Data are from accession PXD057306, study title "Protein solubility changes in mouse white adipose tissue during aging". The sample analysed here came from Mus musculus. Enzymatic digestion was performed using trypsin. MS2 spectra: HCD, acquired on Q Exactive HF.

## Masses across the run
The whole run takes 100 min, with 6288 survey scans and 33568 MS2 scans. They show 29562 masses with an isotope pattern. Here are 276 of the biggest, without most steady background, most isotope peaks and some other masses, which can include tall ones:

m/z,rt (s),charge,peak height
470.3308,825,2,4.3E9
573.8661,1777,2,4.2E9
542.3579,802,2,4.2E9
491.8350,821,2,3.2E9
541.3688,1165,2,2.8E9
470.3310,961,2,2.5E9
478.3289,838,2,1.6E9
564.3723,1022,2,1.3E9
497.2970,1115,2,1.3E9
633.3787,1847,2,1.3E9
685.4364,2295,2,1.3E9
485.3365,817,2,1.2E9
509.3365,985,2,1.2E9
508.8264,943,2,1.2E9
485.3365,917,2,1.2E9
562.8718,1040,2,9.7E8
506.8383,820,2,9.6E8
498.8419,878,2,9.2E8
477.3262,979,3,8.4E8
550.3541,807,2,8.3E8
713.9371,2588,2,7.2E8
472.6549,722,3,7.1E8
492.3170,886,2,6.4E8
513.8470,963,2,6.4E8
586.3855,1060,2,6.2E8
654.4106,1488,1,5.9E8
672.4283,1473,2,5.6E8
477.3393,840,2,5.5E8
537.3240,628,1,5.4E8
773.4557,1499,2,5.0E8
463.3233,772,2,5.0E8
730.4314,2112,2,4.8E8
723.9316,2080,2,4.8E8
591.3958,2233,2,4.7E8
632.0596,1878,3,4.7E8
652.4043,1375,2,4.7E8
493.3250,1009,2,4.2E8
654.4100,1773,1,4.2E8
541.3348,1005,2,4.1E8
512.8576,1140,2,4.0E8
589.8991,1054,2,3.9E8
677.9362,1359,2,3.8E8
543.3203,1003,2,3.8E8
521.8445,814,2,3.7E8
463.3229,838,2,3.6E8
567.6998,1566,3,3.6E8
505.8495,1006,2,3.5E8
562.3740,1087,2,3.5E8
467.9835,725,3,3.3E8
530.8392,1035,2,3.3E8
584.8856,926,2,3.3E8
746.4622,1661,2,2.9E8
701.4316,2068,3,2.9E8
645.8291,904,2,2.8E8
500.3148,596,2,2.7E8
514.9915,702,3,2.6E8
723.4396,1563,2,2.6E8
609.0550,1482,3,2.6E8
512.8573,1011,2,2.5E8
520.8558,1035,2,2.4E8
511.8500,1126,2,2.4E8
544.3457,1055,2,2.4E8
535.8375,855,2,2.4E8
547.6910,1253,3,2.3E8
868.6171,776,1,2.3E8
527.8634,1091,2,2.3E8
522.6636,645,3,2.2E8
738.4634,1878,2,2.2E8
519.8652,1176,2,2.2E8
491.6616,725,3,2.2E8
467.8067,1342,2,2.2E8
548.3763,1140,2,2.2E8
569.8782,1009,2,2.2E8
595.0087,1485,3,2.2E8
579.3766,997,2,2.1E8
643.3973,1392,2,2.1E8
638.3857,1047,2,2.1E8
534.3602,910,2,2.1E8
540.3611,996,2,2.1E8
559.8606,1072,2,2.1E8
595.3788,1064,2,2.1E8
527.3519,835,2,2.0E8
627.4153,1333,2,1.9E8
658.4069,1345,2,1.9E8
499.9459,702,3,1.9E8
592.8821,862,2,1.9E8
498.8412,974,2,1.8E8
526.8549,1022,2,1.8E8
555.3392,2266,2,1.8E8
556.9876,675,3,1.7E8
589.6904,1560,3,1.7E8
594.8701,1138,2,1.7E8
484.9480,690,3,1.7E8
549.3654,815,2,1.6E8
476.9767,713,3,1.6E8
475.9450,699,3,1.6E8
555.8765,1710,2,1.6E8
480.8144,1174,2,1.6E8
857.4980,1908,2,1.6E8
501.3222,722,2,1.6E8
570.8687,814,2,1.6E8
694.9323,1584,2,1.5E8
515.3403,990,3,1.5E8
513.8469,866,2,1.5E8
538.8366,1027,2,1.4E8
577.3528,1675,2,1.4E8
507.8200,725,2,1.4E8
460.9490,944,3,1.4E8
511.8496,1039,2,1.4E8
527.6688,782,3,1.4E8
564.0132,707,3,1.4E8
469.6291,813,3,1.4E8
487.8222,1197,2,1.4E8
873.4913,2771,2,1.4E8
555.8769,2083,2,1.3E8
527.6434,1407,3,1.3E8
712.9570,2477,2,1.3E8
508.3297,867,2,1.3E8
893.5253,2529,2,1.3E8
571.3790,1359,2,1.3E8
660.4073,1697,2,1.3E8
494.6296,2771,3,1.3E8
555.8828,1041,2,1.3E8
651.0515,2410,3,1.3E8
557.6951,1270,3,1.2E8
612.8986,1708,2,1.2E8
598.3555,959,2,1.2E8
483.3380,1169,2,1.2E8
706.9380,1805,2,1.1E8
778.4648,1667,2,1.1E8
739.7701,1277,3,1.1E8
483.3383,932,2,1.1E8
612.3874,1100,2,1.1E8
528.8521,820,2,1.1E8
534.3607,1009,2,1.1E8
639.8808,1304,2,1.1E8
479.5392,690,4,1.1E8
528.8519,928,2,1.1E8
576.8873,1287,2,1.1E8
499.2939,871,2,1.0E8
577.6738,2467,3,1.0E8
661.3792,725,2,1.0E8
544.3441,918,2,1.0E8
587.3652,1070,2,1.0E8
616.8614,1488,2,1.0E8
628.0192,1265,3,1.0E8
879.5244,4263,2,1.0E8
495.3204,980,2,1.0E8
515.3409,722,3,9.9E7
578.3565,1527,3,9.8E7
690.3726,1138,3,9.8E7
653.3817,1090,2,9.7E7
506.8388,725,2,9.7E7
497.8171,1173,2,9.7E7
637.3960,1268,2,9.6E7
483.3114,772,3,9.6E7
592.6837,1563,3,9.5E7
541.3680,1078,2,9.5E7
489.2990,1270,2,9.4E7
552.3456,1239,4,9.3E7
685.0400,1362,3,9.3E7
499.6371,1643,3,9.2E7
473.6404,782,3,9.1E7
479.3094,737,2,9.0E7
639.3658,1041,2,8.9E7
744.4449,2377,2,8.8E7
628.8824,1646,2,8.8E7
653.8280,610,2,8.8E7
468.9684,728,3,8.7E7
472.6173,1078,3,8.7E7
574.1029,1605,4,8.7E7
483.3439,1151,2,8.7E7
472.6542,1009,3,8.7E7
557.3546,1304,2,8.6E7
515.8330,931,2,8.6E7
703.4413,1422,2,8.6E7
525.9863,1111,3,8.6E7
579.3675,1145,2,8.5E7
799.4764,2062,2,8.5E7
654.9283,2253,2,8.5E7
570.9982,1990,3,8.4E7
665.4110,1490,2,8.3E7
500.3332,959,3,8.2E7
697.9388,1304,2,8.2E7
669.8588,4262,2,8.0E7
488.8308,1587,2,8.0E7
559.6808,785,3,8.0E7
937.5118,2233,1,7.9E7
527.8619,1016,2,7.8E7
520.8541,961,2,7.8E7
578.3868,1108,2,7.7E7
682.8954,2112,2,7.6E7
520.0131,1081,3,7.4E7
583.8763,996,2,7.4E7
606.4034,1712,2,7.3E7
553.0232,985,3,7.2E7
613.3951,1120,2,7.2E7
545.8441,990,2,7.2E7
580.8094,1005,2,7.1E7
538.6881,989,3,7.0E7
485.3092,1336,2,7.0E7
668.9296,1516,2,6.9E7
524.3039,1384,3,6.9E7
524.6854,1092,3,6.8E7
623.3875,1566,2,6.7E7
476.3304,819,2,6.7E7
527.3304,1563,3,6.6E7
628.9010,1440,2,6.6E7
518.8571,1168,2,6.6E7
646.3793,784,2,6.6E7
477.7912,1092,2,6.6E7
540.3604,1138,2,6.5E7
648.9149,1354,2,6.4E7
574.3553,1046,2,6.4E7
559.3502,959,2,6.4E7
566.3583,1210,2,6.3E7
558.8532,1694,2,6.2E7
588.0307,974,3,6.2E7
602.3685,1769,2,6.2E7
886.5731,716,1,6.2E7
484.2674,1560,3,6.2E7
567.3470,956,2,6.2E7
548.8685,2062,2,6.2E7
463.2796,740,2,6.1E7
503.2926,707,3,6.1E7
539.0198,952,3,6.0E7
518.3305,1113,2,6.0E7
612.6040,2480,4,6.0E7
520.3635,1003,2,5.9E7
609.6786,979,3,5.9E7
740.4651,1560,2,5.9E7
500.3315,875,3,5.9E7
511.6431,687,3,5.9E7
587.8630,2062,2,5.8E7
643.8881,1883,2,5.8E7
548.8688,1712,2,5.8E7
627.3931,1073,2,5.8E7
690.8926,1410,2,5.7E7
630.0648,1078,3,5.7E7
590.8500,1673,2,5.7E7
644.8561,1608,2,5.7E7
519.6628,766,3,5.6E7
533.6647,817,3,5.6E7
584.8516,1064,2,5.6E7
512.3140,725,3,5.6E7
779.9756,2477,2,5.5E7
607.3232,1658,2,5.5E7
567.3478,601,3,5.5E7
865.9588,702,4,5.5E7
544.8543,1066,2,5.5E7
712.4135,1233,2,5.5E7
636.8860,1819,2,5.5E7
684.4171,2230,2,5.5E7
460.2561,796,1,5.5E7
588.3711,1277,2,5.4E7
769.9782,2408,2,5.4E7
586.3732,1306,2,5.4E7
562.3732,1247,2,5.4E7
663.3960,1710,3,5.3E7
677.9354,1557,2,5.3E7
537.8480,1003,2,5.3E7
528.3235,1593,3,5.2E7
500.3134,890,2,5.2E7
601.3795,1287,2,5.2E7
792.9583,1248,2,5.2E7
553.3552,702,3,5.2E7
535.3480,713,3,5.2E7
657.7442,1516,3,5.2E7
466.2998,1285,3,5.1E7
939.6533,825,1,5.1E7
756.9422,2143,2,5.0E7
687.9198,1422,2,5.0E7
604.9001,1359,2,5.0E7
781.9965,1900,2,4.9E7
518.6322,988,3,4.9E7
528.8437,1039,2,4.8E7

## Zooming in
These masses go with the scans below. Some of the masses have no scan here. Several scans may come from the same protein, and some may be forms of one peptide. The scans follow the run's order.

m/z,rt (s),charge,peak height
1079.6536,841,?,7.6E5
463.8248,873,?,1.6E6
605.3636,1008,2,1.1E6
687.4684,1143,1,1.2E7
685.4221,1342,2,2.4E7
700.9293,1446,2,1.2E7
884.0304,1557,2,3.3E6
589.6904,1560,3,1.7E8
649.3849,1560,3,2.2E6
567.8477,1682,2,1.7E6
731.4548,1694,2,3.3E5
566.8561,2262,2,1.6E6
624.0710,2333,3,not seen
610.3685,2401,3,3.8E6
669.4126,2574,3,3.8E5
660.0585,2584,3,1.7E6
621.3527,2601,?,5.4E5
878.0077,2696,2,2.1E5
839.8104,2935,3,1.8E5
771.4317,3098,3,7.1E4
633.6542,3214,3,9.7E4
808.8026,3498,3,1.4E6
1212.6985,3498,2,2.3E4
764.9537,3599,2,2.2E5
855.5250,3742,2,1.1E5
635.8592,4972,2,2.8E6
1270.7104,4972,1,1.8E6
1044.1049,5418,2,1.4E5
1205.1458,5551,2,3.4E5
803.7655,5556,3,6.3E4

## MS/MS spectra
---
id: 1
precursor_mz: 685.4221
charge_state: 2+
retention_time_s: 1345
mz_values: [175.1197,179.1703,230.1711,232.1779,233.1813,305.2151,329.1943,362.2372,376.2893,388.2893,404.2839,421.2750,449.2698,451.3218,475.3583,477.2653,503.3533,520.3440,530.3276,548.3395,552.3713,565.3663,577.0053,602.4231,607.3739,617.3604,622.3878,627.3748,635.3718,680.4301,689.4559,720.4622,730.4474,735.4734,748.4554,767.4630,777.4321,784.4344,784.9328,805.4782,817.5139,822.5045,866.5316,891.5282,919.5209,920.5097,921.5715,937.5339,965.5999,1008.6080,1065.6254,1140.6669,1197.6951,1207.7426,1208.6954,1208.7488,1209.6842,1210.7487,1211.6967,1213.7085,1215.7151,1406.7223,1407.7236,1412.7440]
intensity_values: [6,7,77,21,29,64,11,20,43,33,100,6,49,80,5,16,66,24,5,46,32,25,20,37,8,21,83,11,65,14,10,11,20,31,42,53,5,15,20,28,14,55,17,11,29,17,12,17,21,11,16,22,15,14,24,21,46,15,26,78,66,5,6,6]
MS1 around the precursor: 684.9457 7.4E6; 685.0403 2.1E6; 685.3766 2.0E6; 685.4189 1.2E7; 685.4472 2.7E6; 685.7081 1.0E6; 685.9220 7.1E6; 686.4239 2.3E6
Best hit: [+304.2071]-GSVSLGNK[+304.2071]
Posterior probability: 99%
Peak identities: 451.3218 y1; 565.3663 y2; 622.3878 y3; 735.4734 y4; 822.5045 y5; 921.5715 y6; 1008.6080 y7; 362.2372 b1; 449.2698 b2; 548.3395 b3; 635.3718 b4; 748.4554 b5; 805.4782 b6; 919.5209 b7; 530.3276 b3-H2O; 617.3604 b4-H2O; 730.4474 b5-H2O; 421.2750 a2; 520.3440 a3; 607.3739 a4; 720.4622 a5; 891.5282 a7; 305.2151 whole tag

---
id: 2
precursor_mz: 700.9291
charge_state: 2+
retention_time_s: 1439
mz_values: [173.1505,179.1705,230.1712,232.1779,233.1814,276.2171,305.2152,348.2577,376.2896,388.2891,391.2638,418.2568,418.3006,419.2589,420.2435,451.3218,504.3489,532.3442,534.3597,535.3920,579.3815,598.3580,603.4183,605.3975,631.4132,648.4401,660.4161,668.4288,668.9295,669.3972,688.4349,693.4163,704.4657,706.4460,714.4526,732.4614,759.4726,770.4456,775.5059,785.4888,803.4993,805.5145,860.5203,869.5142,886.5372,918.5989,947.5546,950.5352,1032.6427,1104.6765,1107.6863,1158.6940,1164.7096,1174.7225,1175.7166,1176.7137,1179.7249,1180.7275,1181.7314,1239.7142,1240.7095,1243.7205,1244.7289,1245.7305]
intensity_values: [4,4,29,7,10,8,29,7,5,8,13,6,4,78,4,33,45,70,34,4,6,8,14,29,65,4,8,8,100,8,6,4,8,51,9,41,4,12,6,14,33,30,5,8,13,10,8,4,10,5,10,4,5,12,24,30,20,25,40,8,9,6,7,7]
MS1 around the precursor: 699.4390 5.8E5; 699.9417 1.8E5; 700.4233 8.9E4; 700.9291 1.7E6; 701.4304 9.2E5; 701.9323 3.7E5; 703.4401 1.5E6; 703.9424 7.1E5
Best hit: [+304.2071]-NIVTAM[+15.9949]K[+304.2071]
Posterior probability: 99%
Peak identities: 451.3218 y1; 598.3580 y2; 669.3972 y3; 770.4456 y4; 869.5142 y5; 419.2589 b1; 532.3442 b2; 631.4132 b3; 732.4614 b4; 803.4993 b5; 950.5352 b6; 534.3597 y2-CH4SO; 605.3975 y3-CH4SO; 706.4460 y4-CH4SO; 805.5145 y5-CH4SO; 918.5989 y6-CH4SO; 714.4526 b4-H2O; 785.4888 b5-H2O; 886.5372 b6-CH4SO; 391.2638 a1; 504.3489 a2; 603.4183 a3; 704.4657 a4; 775.5059 a5; 668.9295 precursor-CH4SO(2+); 305.2152 whole tag

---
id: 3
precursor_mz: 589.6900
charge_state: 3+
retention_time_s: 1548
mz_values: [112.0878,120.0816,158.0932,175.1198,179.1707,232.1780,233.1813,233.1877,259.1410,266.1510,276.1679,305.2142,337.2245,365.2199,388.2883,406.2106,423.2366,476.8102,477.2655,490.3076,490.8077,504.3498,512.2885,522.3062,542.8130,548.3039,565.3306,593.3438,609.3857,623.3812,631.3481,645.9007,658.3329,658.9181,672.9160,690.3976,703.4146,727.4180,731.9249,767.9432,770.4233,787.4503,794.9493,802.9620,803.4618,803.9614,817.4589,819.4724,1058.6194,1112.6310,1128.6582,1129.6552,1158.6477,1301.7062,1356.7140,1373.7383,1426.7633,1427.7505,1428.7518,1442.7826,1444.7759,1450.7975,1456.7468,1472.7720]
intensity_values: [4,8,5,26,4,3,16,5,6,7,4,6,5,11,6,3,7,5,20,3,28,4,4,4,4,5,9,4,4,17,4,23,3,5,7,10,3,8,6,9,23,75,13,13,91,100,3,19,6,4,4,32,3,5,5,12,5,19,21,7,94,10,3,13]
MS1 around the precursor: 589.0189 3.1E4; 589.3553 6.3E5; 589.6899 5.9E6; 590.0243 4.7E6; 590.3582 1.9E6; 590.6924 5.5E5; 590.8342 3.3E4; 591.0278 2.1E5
Best hit: [+304.2071]-GDAK[+304.2071]PPAVFTR
Posterior probability: 99%
Peak identities: 175.1198 y1; 276.1679 y2; 423.2366 y3; 522.3062 y4; 593.3438 y5; 690.3976 y6; 787.4503 y7; 645.9007 y9(2+); 703.4146 y10(2+); 477.2655 b2; 548.3039 b3; 490.8077 b4(2+); 623.3812 b7(2+); 672.9160 b8(2+); 158.0932 y1-NH3; 259.1410 y2-NH3; 406.2106 y3-NH3; 770.4233 y7-NH3; 266.1510 int(PPA); 365.2199 int(PPAV); 512.2885 int(PPAVF); 112.0878 immonium R-NH3; 120.0816 immonium F; 305.2142 whole tag

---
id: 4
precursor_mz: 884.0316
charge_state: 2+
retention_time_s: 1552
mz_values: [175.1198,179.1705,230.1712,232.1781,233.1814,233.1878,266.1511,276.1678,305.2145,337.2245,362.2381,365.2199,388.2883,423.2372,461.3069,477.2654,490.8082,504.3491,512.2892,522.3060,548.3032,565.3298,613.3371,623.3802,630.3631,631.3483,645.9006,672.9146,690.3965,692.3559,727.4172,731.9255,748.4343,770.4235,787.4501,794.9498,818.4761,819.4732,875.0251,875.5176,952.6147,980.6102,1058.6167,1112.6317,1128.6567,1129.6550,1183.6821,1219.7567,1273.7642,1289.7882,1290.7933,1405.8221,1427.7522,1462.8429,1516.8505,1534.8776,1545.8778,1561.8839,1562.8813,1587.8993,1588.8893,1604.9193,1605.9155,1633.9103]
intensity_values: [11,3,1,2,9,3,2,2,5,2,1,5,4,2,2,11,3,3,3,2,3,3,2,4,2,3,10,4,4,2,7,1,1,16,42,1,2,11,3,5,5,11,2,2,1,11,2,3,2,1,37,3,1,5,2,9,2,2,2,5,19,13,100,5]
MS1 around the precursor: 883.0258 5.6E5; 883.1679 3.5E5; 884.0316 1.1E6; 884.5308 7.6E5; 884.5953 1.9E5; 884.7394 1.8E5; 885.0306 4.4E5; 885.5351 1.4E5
Same neutral mass as scan 3, at another charge and at about the same time. Shared peaks include scan 3's b8(2+), y1, y2, y3, y4, y6, y7 and y9(2+).
Best hit: [+304.2071]-GDAK[+304.2071]PPAVFTR
Posterior probability: 99%
Peak identities: 175.1198 y1; 276.1678 y2; 423.2372 y3; 522.3060 y4; 690.3965 y6; 787.4501 y7; 1219.7567 y8; 1290.7933 y9; 645.9006 y9(2+); 1405.8221 y10; 362.2381 b1; 477.2654 b2; 548.3032 b3; 980.6102 b4; 623.3802 b7(2+); 672.9146 b8(2+); 770.4235 y7-NH3; 1273.7642 y9-NH3; 952.6147 a4; 875.0251 precursor-H2O(2+); 875.5176 precursor-NH3(2+); 266.1511 int(PPA); 365.2199 int(PPAV); 512.2892 int(PPAVF); 613.3371 int(PPAVFT); 305.2145 whole tag

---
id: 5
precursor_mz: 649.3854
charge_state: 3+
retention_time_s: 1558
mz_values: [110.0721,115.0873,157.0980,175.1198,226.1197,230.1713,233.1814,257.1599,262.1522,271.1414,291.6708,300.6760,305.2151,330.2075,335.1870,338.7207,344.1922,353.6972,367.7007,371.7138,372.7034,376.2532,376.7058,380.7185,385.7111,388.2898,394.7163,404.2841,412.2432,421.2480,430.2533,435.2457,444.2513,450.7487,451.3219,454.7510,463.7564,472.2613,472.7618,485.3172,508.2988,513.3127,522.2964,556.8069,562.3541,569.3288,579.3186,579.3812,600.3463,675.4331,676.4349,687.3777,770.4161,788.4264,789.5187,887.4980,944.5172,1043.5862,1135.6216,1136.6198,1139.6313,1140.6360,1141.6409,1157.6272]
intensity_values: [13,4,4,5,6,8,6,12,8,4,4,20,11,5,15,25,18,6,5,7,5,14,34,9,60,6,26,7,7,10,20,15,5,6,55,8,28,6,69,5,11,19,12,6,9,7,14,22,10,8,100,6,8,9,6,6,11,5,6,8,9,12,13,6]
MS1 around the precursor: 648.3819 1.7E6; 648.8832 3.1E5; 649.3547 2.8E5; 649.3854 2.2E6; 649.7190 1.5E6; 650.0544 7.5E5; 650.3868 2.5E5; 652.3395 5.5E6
Best hit: [+304.2071]-AHSSTVGVNLPQK[+304.2071]
Posterior probability: 99%
Peak identities: 451.3219 y1; 579.3812 y2; 676.4349 y3; 338.7207 y3(2+); 789.5187 y4; 376.2532 b1; 513.3127 b2; 257.1599 b2(2+); 600.3463 b3; 300.6760 b3(2+); 687.3777 b4; 344.1922 b4(2+); 788.4264 b5; 394.7163 b5(2+); 887.4980 b6; 444.2513 b6(2+); 944.5172 b7; 472.7618 b7(2+); 1043.5862 b8; 522.2964 b8(2+); 1157.6272 b9; 579.3186 b9(2+); 562.3541 y2-NH3; 330.2075 y3-NH3(2+); 291.6708 b3-H2O(2+); 335.1870 b4-H2O(2+); 770.4161 b5-H2O; 385.7111 b5-H2O(2+); 435.2457 b6-H2O(2+); 463.7564 b7-H2O(2+); 485.3172 a2; 157.0980 int(VG); 226.1197 int(PQ); 271.1414 int(GVN); 110.0721 immonium H; 305.2151 whole tag

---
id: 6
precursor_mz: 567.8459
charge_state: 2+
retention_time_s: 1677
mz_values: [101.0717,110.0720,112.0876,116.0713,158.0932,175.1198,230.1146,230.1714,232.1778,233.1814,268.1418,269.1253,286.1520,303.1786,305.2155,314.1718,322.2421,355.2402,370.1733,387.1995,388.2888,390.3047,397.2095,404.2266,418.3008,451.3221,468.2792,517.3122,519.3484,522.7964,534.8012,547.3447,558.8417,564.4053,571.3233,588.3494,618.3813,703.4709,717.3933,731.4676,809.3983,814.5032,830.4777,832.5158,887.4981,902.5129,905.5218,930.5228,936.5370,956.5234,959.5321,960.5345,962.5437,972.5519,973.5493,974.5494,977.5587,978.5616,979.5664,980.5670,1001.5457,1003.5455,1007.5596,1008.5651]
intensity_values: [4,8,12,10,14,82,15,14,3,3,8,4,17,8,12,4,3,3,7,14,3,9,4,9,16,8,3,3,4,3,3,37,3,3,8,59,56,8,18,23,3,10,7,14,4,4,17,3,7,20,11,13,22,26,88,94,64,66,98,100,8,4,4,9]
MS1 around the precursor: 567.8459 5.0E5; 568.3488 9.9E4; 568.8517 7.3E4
Best hit: [+304.2071]-LEALTQR
Posterior probability: 99%
Peak identities: 175.1198 y1; 303.1786 y2; 404.2266 y3; 517.3122 y4; 588.3494 y5; 717.3933 y6; 418.3008 b1; 547.3447 b2; 618.3813 b3; 731.4676 b4; 832.5158 b5; 158.0932 y1-NH3; 286.1520 y2-NH3; 387.1995 y3-NH3; 571.3233 y5-NH3; 814.5032 b5-H2O; 390.3047 a1; 519.3484 a2; 703.4709 a4; 558.8417 precursor-H2O(2+); 314.1718 int(EAL); 101.0717 immonium Q; 112.0876 immonium R-NH3; 305.2155 whole tag

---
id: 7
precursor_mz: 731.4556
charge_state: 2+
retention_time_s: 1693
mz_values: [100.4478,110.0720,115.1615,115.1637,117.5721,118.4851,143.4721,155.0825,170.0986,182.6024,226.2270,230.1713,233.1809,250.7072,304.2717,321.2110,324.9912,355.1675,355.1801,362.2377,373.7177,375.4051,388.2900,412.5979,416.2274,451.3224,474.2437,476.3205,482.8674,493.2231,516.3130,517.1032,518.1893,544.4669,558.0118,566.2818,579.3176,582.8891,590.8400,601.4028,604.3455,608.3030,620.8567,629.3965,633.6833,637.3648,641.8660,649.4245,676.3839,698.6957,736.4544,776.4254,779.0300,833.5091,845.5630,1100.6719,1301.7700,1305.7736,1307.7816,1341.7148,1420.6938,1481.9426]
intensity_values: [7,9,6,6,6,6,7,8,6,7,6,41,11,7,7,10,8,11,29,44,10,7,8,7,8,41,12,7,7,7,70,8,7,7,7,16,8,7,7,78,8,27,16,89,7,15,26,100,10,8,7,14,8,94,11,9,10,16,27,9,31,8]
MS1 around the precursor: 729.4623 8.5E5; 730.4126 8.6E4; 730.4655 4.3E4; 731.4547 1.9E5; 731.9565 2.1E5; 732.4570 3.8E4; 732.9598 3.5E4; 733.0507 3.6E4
Best hit: [+304.2071]-GPGLPSPTK[+304.2071]
Posterior probability: 85%
Peak identities: 451.3224 y1; 649.4245 y3; 736.4544 y4; 833.5091 y5; 1100.6719 y8; 362.2377 b1; 516.3130 b3; 629.3965 b4; 601.4028 a4; 155.0825 int(PG)

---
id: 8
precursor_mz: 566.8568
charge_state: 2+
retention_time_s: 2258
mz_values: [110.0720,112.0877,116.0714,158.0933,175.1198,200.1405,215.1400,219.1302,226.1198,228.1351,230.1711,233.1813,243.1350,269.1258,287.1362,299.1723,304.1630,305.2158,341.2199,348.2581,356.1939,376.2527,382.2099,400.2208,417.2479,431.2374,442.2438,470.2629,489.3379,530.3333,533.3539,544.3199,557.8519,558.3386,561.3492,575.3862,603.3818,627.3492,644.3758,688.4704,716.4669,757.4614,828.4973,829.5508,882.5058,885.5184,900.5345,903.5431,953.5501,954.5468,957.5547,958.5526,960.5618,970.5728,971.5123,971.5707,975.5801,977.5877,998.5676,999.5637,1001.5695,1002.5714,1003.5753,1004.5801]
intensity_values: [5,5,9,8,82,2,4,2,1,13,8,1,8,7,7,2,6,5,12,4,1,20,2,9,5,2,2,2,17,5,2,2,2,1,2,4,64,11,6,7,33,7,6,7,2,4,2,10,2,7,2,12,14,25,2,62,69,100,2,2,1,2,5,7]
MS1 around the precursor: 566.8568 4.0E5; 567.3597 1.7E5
Best hit: [+304.2071]-AINILER
Posterior probability: 99%
Peak identities: 175.1198 y1; 304.1630 y2; 417.2479 y3; 530.3333 y4; 644.3758 y5; 757.4614 y6; 376.2527 b1; 489.3379 b2; 603.3818 b3; 716.4669 b4; 829.5508 b5; 158.0933 y1-NH3; 287.1362 y2-NH3; 400.2208 y3-NH3; 627.3492 y5-NH3; 348.2581 a1; 575.3862 a3; 688.4704 a4; 557.8519 precursor-H2O(2+); 558.3386 precursor-NH3(2+); 200.1405 int(IN-CO); 215.1400 int(LE-CO); 228.1351 int(IN); 243.1350 int(LE); 341.2199 int(INI); 470.2629 int(NILE); 112.0877 immonium R-NH3; 305.2158 whole tag

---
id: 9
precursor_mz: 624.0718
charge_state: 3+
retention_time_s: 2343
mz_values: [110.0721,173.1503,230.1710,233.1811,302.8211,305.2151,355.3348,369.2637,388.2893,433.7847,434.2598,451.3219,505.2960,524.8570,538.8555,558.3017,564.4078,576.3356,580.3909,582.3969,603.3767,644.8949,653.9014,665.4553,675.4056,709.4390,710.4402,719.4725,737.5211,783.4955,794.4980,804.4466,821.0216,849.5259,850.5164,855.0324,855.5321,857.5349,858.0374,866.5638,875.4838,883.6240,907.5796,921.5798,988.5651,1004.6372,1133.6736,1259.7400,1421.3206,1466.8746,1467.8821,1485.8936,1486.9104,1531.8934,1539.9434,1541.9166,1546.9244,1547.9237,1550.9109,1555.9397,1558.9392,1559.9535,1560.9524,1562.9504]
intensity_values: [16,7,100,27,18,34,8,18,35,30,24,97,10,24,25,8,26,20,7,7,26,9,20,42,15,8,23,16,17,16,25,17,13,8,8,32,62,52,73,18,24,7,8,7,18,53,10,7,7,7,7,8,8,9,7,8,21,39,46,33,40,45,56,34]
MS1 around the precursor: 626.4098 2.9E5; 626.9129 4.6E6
Best hit: [+304.2071]-K[+304.2071]EPLETLK[+304.2071]
Posterior probability: 99%
Peak identities: 451.3219 y1; 564.4078 y2; 665.4553 y3; 794.4980 y4; 907.5796 y5; 1004.6372 y6; 1133.6736 y7; 737.5211 b1; 369.2637 b1(2+); 866.5638 b2; 433.7847 b2(2+); 538.8555 b4(2+); 603.3767 b5(2+); 653.9014 b6(2+); 710.4402 b7(2+); 644.8949 b6-H2O(2+); 305.2151 whole tag
Likely interfering peptide: [+304.2071]-EAAVEALK[+304.2071]K[+304.2071] [z=3] - 505.2960 b2; 576.3356 b3; 675.4056 b4; 804.4466 b5; 875.4838 b6; 883.6240 y2; 988.5651 b7

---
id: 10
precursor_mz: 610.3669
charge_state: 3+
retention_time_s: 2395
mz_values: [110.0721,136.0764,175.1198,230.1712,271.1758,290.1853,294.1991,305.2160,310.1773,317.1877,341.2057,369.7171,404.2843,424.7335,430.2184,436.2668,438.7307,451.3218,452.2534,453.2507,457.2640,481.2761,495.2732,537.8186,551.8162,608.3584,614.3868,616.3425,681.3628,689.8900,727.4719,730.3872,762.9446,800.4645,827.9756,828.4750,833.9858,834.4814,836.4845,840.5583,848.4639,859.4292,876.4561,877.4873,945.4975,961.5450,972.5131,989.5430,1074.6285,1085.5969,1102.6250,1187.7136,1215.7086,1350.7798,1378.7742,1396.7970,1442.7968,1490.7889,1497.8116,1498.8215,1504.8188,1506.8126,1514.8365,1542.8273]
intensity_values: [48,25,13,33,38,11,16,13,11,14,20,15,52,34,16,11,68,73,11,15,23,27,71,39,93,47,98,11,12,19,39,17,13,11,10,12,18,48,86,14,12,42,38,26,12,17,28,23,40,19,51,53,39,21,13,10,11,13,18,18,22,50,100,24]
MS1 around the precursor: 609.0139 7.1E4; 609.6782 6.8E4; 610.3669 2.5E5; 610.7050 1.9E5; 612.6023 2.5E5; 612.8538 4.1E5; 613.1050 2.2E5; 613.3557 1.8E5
Best hit: [+304.2071]-GRDNELLIYK[+304.2071]
Posterior probability: 99%
Peak identities: 451.3218 y1; 614.3868 y2; 727.4719 y3; 840.5583 y4; 317.1877 b3(2+); 876.4561 b5; 438.7307 b5(2+); 989.5430 b6; 495.2732 b6(2+); 1102.6250 b7; 551.8162 b7(2+); 1215.7086 b8; 608.3584 b8(2+); 1378.7742 b9; 689.8900 b9(2+); 616.3425 b3-NH3; 730.3872 b4-NH3; 859.4292 b5-NH3; 430.2184 b5-NH3(2+); 972.5131 b6-NH3; 1085.5969 b7-NH3; 848.4639 a5; 961.5450 a6; 1074.6285 a7; 1187.7136 a8; 1350.7798 a9; 136.0764 immonium Y; 305.2160 whole tag

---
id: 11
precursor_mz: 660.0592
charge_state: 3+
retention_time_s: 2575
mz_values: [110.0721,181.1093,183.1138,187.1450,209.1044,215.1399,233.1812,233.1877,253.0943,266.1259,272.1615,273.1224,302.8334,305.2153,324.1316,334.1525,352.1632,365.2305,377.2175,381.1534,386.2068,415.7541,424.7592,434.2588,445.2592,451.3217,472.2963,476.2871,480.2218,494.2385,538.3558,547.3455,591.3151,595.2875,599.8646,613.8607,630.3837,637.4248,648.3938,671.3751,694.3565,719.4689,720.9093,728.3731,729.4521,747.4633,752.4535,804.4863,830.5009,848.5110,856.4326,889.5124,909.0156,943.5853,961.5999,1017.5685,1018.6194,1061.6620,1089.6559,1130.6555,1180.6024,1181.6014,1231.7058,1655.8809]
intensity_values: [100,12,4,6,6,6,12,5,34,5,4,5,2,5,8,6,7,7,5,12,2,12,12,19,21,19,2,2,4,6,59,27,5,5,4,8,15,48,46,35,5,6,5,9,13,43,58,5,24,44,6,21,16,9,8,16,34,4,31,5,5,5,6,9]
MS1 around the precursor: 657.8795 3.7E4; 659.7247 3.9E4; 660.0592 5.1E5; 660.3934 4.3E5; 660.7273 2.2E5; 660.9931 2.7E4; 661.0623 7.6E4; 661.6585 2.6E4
Best hit: [+304.2071]-EITVTLGAHDVSK[+304.2071]
Posterior probability: 99%
Peak identities: 451.3217 y1; 538.3558 y2; 637.4248 y3; 752.4535 y4; 889.5124 y5; 445.2592 y5(2+); 1017.5685 y7; 1130.6555 y8; 1231.7058 y9; 434.2588 b1; 547.3455 b2; 648.3938 b3; 747.4633 b4; 848.5110 b5; 961.5999 b6; 1018.6194 b7; 1089.6559 b8; 613.8607 b9(2+); 671.3751 b10(2+); 720.9093 b11(2+); 630.3837 b3-H2O; 729.4521 b4-H2O; 830.5009 b5-H2O; 943.5853 b6-H2O; 719.4689 a4; 1061.6620 a8; 181.1093 int(AH-CO); 187.1450 int(IT-CO); 209.1044 int(AH); 215.1399 int(IT); 253.0943 int(HD); 266.1259 int(GAH); 272.1615 int(TLG); 324.1316 int(AHD); 352.1632 int(HDV); 381.1534 int(GAHD); 110.0721 immonium H; 305.2153 whole tag

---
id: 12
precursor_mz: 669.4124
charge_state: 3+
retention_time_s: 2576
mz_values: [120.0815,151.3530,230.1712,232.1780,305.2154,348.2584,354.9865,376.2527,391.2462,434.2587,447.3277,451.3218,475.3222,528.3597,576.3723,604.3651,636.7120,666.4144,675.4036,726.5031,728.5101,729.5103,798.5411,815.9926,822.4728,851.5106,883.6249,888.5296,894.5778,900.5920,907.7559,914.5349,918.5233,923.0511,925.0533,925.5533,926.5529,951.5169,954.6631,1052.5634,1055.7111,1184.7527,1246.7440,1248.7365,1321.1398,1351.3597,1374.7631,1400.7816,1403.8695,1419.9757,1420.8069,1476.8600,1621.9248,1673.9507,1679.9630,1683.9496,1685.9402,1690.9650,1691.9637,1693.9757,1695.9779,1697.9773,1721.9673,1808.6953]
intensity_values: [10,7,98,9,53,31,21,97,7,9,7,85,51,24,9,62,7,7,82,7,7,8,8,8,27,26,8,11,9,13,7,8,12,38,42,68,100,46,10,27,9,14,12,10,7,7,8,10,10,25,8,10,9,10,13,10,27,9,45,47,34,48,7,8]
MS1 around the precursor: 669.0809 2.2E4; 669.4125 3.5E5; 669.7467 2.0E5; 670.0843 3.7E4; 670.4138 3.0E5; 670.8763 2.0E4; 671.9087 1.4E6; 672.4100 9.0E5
Best hit: [+304.2071]-AVEAFETAK[+304.2071]K[+304.2071]
Posterior probability: 99%
Peak identities: 451.3218 y1; 883.6249 y2; 954.6631 y3; 1055.7111 y4; 528.3597 y4(2+); 1184.7527 y5; 666.4144 y6(2+); 815.9926 y9(2+); 376.2527 b1; 475.3222 b2; 604.3651 b3; 675.4036 b4; 822.4728 b5; 951.5169 b6; 1052.5634 b7; 348.2584 a1; 447.3277 a2; 576.3723 a3; 120.0815 immonium F; 305.2154 whole tag

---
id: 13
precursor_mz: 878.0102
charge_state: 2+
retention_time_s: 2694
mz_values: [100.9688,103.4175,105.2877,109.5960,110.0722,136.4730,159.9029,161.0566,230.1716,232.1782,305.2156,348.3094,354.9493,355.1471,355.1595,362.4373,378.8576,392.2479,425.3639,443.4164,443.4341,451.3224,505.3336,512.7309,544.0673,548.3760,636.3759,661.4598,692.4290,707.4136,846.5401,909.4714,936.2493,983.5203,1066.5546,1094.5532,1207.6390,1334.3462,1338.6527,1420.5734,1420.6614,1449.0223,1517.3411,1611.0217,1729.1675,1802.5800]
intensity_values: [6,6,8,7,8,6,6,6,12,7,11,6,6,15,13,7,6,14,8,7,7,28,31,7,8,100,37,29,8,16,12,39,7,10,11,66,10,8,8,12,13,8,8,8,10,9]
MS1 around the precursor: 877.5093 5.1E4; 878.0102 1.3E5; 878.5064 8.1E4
Best hit: [+304.2071]-SLMASDGQLPK[+304.2071]
Posterior probability: 99%
Peak identities: 451.3224 y1; 548.3760 y2; 661.4598 y3; 846.5401 y5; 392.2479 b1; 505.3336 b2; 636.3759 b3; 707.4136 b4; 909.4714 b6; 1094.5532 b8; 1207.6390 b9; 1066.5546 a8; 305.2156 whole tag

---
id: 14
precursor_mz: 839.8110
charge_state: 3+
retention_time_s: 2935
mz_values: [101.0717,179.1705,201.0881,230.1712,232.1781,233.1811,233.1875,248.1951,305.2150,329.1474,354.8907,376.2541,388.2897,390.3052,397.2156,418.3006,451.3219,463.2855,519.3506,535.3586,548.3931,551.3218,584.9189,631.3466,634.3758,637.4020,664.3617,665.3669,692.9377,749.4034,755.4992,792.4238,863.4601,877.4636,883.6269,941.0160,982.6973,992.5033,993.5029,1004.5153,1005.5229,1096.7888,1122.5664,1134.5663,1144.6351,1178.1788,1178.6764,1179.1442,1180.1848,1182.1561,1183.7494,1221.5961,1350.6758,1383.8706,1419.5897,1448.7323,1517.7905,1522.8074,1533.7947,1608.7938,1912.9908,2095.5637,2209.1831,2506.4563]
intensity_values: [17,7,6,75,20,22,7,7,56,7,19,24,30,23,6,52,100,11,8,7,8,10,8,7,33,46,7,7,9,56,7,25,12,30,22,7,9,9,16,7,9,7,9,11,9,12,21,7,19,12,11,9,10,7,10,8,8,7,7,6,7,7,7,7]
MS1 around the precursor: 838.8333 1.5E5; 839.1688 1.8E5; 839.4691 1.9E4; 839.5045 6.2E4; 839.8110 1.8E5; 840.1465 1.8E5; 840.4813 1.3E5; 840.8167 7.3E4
Best hit: [+304.2071]-ITDDQQESLNK[+304.2071]WK[+304.2071]
Posterior probability: 99%
Peak identities: 451.3219 y1; 637.4020 y2; 535.3586 y3(2+); 1183.7494 y4; 1383.8706 y6; 418.3006 b1; 519.3506 b2; 634.3758 b3; 749.4034 b4; 877.4636 b5; 1005.5229 b6; 1134.5663 b7; 1221.5961 b8; 1448.7323 b10; 941.0160 b11(2+); 390.3052 a1; 101.0717 immonium Q; 305.2150 whole tag

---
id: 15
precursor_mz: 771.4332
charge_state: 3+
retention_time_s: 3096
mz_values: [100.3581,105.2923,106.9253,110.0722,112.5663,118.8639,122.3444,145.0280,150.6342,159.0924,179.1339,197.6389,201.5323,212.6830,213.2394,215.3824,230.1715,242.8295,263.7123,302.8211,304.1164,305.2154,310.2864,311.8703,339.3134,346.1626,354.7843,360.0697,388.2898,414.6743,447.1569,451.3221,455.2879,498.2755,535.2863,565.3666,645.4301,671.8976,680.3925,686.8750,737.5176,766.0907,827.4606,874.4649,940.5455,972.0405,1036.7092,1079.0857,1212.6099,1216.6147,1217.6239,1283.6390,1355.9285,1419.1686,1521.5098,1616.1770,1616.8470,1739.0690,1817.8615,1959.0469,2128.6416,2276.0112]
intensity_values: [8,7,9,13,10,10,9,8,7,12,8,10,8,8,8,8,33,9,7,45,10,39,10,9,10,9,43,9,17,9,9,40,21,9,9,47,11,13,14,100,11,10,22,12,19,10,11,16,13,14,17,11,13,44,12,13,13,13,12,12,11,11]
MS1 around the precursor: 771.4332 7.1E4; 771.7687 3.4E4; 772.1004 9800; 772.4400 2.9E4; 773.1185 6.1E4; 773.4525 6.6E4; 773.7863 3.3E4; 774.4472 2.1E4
Best hit: [+304.2071]-K[+304.2071]GDFSNDIFDNK[+304.2071]
Posterior probability: 99%
Peak identities: 451.3221 y1; 565.3666 y2; 680.3925 y3; 827.4606 y4; 940.5455 y5; 737.5176 b1; 455.2879 b3(2+); 686.8750 b7(2+); 874.4649 b10(2+); 305.2154 whole tag

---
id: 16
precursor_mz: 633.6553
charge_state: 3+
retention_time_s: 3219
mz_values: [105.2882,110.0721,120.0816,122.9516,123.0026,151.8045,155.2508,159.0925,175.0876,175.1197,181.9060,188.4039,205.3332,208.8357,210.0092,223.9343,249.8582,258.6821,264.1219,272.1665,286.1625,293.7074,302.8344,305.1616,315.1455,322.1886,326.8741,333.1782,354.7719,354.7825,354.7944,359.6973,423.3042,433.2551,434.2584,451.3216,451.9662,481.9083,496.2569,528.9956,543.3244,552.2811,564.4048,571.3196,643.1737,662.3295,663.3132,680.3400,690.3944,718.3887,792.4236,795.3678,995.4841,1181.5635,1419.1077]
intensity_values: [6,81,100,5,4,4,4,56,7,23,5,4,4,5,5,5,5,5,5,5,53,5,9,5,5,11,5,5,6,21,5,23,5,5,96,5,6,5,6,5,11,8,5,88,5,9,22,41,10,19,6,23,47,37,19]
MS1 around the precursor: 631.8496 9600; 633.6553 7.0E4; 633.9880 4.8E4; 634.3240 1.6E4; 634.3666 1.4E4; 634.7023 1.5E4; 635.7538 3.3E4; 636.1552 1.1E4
Best hit: [+304.2071]-EHFWSIDQTEFR
Posterior probability: 99%
Peak identities: 175.1197 y1; 322.1886 y2; 552.2811 y4; 680.3400 y5; 795.3678 y6; 995.4841 y8; 1181.5635 y9; 434.2584 b1; 571.3196 b2; 286.1625 b2(2+); 718.3887 b3; 359.6973 b3(2+); 496.2569 b5(2+); 305.1616 y2-NH3; 662.3295 y5-H2O; 663.3132 y5-NH3; 543.3244 a2; 690.3944 a3; 110.0721 immonium H; 120.0816 immonium F; 159.0925 immonium W

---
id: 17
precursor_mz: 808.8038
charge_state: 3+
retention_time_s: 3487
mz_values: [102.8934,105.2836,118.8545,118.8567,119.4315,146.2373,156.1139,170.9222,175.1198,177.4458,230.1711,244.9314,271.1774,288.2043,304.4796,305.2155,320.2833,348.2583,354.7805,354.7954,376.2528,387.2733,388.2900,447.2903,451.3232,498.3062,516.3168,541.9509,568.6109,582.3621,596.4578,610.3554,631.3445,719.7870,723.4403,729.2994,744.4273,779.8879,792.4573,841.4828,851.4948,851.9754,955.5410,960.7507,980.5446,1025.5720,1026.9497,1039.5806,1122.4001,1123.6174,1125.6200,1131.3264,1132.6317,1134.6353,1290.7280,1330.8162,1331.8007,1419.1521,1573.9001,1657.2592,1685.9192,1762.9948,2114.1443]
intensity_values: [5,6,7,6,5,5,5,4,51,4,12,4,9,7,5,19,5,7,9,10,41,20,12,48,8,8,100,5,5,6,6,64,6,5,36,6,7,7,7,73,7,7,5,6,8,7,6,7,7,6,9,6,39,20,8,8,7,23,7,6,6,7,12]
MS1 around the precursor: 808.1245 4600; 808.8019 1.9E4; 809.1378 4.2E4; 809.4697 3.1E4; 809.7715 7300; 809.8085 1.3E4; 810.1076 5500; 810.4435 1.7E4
Best hit: [+304.2071]-AAYLQENGK[+304.2071]PLDEVLR
Posterior probability: 99%
Peak identities: 175.1198 y1; 288.2043 y2; 387.2733 y3; 516.3168 y4; 631.3445 y5; 744.4273 y6; 841.4828 y7; 1330.8162 y9; 1573.9001 y11; 376.2528 b1; 447.2903 b2; 610.3554 b3; 723.4403 b4; 851.4948 b5; 980.5446 b6; 792.4573 b9(2+); 271.1774 y2-NH3; 498.3062 y4-H2O; 348.2583 a1; 582.3621 a3; 305.2155 whole tag

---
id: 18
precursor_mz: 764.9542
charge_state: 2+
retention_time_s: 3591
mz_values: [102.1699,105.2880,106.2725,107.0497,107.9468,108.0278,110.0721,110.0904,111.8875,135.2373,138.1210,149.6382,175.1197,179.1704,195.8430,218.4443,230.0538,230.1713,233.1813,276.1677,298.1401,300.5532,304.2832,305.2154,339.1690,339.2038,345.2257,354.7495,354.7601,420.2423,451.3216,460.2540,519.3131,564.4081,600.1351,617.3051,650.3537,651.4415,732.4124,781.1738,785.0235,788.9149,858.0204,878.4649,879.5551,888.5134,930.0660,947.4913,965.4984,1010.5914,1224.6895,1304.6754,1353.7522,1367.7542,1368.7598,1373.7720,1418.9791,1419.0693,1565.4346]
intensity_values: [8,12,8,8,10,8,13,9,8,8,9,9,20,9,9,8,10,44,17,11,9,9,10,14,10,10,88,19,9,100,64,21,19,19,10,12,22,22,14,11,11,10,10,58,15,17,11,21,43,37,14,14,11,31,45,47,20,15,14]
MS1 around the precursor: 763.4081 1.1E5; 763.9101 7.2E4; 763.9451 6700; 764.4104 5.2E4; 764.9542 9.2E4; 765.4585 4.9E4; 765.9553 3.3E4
Best hit: [+304.2071]-DVMDLSLK[+304.2071]
Posterior probability: 98%
Peak identities: 451.3216 y1; 564.4081 y2; 651.4415 y3; 879.5551 y5; 1010.5914 y6; 420.2423 b1; 519.3131 b2; 650.3537 b3; 878.4649 b5; 965.4984 b6; 947.4913 b6-H2O; 305.2154 whole tag

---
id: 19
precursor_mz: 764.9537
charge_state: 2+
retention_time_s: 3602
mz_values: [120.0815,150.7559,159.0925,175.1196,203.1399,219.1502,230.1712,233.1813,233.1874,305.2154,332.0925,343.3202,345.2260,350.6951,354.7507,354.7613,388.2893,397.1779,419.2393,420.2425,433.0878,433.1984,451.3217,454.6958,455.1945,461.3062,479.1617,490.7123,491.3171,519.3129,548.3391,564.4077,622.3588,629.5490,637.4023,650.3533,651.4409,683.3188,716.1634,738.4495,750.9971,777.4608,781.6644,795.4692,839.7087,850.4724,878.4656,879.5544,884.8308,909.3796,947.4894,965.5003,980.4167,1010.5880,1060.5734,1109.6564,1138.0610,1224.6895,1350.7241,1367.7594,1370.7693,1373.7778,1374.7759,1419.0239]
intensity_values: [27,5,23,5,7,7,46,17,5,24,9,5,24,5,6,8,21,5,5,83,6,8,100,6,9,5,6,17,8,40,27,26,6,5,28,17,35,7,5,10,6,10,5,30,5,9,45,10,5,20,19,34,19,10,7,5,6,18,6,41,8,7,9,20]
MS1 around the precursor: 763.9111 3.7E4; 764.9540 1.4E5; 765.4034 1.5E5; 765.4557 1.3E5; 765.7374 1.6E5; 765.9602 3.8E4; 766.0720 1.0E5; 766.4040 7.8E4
The same precursor as scan 18 and at about the same time. The peaks in common include scan 18's b3, b5, b6, y1, y2, y3, y5 and y6.
Best hit: [+304.2071]-DVMDLSLK[+304.2071]
Posterior probability: 99%
Peak identities: 451.3217 y1; 564.4077 y2; 651.4409 y3; 879.5544 y5; 1010.5880 y6; 1109.6564 y7; 420.2425 b1; 519.3129 b2; 650.3533 b3; 878.4656 b5; 965.5003 b6; 947.4894 b6-H2O; 1060.5734 b7-H2O; 491.3171 a2; 622.3588 a3; 850.4724 a5; 305.2154 whole tag

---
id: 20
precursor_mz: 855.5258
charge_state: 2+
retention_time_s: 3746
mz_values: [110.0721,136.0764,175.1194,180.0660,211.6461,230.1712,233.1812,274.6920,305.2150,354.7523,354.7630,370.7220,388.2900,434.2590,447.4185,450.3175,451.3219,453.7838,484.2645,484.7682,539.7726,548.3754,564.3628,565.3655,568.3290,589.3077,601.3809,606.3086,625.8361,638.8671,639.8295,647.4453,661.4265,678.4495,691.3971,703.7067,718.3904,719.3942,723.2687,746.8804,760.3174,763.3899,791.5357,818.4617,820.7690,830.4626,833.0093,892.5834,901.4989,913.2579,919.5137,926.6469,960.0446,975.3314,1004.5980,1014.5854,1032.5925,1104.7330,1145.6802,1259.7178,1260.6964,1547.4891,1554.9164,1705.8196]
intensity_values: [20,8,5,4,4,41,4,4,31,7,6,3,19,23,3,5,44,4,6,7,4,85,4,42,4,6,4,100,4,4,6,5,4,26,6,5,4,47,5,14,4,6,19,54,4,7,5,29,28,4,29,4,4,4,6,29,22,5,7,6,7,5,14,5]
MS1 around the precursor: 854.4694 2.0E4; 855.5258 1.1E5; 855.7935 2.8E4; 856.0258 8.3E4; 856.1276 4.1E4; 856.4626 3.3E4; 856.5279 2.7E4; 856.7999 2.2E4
Best hit: [+304.2071]-EGDIVTLINK[+304.2071]
Posterior probability: 99%
Peak identities: 451.3219 y1; 565.3655 y2; 678.4495 y3; 791.5357 y4; 892.5834 y5; 1104.7330 y7; 434.2590 b1; 606.3086 b3; 719.3942 b4; 818.4617 b5; 919.5137 b6; 1032.5925 b7; 1145.6802 b8; 1259.7178 b9; 661.4265 y3-NH3; 601.3809 y8-H2O(2+); 901.4989 b6-H2O; 1014.5854 b7-H2O; 691.3971 a4; 1004.5980 a7; 305.2150 whole tag

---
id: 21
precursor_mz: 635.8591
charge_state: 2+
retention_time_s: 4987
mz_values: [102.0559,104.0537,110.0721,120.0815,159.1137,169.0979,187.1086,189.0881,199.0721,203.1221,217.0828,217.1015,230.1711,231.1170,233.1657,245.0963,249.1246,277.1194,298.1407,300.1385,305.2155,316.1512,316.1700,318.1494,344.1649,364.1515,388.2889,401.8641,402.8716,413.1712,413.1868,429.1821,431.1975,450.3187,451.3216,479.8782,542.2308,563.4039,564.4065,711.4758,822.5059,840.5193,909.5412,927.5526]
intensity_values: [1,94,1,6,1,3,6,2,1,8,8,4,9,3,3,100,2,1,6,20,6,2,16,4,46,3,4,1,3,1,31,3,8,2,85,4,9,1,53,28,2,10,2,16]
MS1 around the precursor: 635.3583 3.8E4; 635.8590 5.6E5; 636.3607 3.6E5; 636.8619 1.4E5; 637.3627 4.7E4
Best hit: [+42.0106]-AMVSEFLK[+304.2071]
Posterior probability: 99%
Peak identities: 451.3216 y1; 564.4065 y2; 711.4758 y3; 840.5193 y4; 927.5526 y5; 245.0963 b2; 344.1649 b3; 431.1975 b4; 822.5059 y4-H2O; 909.5412 y5-H2O; 413.1868 b4-H2O; 542.2308 b5-H2O; 217.1015 a2; 316.1700 a3; 159.1137 int(VS-CO); 169.0979 int(VS-H2O); 187.1086 int(VS); 189.0881 int(SE-CO); 199.0721 int(SE-H2O); 203.1221 int(MV-CO); 217.0828 int(SE); 231.1170 int(MV); 249.1246 int(EF-CO); 277.1194 int(EF); 298.1407 int(VSE-H2O); 300.1385 int(MVS-H2O); 316.1512 int(VSE); 318.1494 int(MVS); 364.1515 int(SEF); 102.0559 immonium E; 104.0537 immonium M; 120.0815 immonium F; 305.2155 whole tag

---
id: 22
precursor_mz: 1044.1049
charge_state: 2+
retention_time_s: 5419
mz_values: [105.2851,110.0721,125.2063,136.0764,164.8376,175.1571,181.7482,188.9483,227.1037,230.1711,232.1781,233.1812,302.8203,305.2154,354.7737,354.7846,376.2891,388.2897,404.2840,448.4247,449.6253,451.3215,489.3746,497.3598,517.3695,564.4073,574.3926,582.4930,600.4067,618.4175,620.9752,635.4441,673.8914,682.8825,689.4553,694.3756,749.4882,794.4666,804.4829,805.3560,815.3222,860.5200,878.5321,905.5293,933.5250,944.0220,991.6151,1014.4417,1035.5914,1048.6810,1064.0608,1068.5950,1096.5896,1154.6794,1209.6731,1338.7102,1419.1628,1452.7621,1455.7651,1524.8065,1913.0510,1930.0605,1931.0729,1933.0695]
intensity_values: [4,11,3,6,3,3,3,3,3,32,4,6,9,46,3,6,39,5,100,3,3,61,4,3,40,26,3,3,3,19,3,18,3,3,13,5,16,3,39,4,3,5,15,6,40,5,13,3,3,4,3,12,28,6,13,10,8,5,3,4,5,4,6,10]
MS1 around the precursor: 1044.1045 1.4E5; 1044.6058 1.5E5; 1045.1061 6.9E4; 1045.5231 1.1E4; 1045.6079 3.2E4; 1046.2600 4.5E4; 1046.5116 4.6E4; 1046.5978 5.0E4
Best hit: [+304.2071]-VITADEYLENALK[+304.2071]
Posterior probability: 99%
Peak identities: 451.3215 y1; 564.4073 y2; 635.4441 y3; 749.4882 y4; 878.5321 y5; 991.6151 y6; 1154.6794 y7; 404.2840 b1; 517.3695 b2; 618.4175 b3; 689.4553 b4; 804.4829 b5; 933.5250 b6; 1096.5896 b7; 1209.6731 b8; 1338.7102 b9; 1452.7621 b10; 860.5200 y5-H2O; 600.4067 b3-H2O; 376.2891 a1; 489.3746 a2; 905.5293 a6; 1068.5950 a7; 1035.5914 precursor-NH3(2+); 136.0764 immonium Y; 305.2154 whole tag

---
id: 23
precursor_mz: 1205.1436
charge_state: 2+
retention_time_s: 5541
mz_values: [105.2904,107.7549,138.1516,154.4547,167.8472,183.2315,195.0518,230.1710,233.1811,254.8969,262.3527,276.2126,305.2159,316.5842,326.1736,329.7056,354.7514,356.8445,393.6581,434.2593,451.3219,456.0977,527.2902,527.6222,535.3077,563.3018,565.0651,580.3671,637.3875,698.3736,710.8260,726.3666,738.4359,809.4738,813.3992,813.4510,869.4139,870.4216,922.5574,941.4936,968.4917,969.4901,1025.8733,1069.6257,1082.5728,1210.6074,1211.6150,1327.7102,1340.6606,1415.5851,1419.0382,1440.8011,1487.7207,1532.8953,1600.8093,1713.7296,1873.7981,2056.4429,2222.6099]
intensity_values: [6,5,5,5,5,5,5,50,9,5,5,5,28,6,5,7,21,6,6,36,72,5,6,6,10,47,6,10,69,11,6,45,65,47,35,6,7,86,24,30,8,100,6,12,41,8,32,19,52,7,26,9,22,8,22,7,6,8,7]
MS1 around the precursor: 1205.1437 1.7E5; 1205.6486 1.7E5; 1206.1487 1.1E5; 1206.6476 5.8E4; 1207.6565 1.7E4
Best hit: [+304.2071]-EEYSGVIEEFLATGEK[+304.2071]
Posterior probability: 99%
Peak identities: 451.3219 y1; 580.3671 y2; 637.3875 y3; 738.4359 y4; 809.4738 y5; 922.5574 y6; 1069.6257 y7; 1327.7102 y9; 1440.8011 y10; 434.2593 b1; 563.3018 b2; 726.3666 b3; 813.3992 b4; 870.4216 b5; 969.4901 b6; 1082.5728 b7; 1211.6150 b8; 1340.6606 b9; 1487.7207 b10; 1600.8093 b11; 535.3077 a2; 698.3736 a3; 941.4936 a6; 305.2159 whole tag

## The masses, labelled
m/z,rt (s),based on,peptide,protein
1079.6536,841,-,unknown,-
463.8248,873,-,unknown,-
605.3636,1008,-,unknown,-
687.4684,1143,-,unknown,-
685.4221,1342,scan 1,[+304.2071]-GSVSLGNK[+304.2071],Sord
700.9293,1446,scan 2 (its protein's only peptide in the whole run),[+304.2071]-NIVTAM[+15.9949]K[+304.2071],Blvrb (rests on one peptide)
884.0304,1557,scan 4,[+304.2071]-GDAK[+304.2071]PPAVFTR,Mcpt4
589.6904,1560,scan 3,[+304.2071]-GDAK[+304.2071]PPAVFTR,Mcpt4
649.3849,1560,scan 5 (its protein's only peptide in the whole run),[+304.2071]-AHSSTVGVNLPQK[+304.2071],Pgk2 (rests on one peptide)
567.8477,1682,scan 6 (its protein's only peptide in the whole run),[+304.2071]-LEALTQR,Limd1 (rests on one peptide)
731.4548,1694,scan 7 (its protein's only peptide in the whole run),[+304.2071]-GPGLPSPTK[+304.2071],Arhgap31 (rests on one peptide)
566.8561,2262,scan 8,[+304.2071]-AINILER,Gbp7
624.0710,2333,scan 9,[+304.2071]-K[+304.2071]EPLETLK[+304.2071],Mtarc2 (or a close relative)
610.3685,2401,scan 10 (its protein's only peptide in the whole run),[+304.2071]-GRDNELLIYK[+304.2071],Apcs (rests on one peptide)
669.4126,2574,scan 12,[+304.2071]-AVEAFETAK[+304.2071]K[+304.2071],Sord
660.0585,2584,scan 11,[+304.2071]-EITVTLGAHDVSK[+304.2071],Mcpt4 (or a close relative)
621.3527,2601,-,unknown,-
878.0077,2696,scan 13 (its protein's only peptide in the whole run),[+304.2071]-SLMASDGQLPK[+304.2071],Sspn (rests on one peptide)
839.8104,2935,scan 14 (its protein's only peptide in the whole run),[+304.2071]-ITDDQQESLNK[+304.2071]WK[+304.2071],Ssb (rests on one peptide)
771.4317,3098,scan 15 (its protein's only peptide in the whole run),[+304.2071]-K[+304.2071]GDFSNDIFDNK[+304.2071],Eif2ak2 (rests on one peptide)
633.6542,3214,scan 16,[+304.2071]-EHFWSIDQTEFR,Myof
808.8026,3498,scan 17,[+304.2071]-AAYLQENGK[+304.2071]PLDEVLR,Anxa1
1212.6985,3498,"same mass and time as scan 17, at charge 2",[+304.2071]-AAYLQENGK[+304.2071]PLDEVLR,Anxa1
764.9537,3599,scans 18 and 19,[+304.2071]-DVMDLSLK[+304.2071],Epb42
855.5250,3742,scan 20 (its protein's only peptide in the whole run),[+304.2071]-EGDIVTLINK[+304.2071],Sh3kbp1 (rests on one peptide)
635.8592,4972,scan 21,[+42.0106]-AMVSEFLK[+304.2071],Anxa1
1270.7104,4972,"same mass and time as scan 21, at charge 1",[+42.0106]-AMVSEFLK[+304.2071],Anxa1
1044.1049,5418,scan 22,[+304.2071]-VITADEYLENALK[+304.2071],Gbp7
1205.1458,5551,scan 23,[+304.2071]-EEYSGVIEEFLATGEK[+304.2071],Rnpep
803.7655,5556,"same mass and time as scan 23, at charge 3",[+304.2071]-EEYSGVIEEFLATGEK[+304.2071],Rnpep

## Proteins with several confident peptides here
- Scans 1 and 12: 2 peptides of Sorbitol dehydrogenase (Sord, Q64442). These scans cover residues 168-175 and 331-340 of its 357 residues.
- Scans 3, 4 and 11: 2 peptides of Mast cell protease 4 (Mcpt4, Q3UN88). These scans cover residues 70-82 and 221-231 of its 246 residues. 1 of the peptides could also come from a close relative.
- Scans 8 and 22: 2 peptides of Guanylate-binding protein 7 (Gbp7, Q91Z40). These scans cover residues 27-33 and 193-205 of its 638 residues.
- Scans 17 and 21: 2 peptides of Annexin A1 (Anxa1, P10107). These scans cover residues 2-9 and 82-97 of its 346 residues.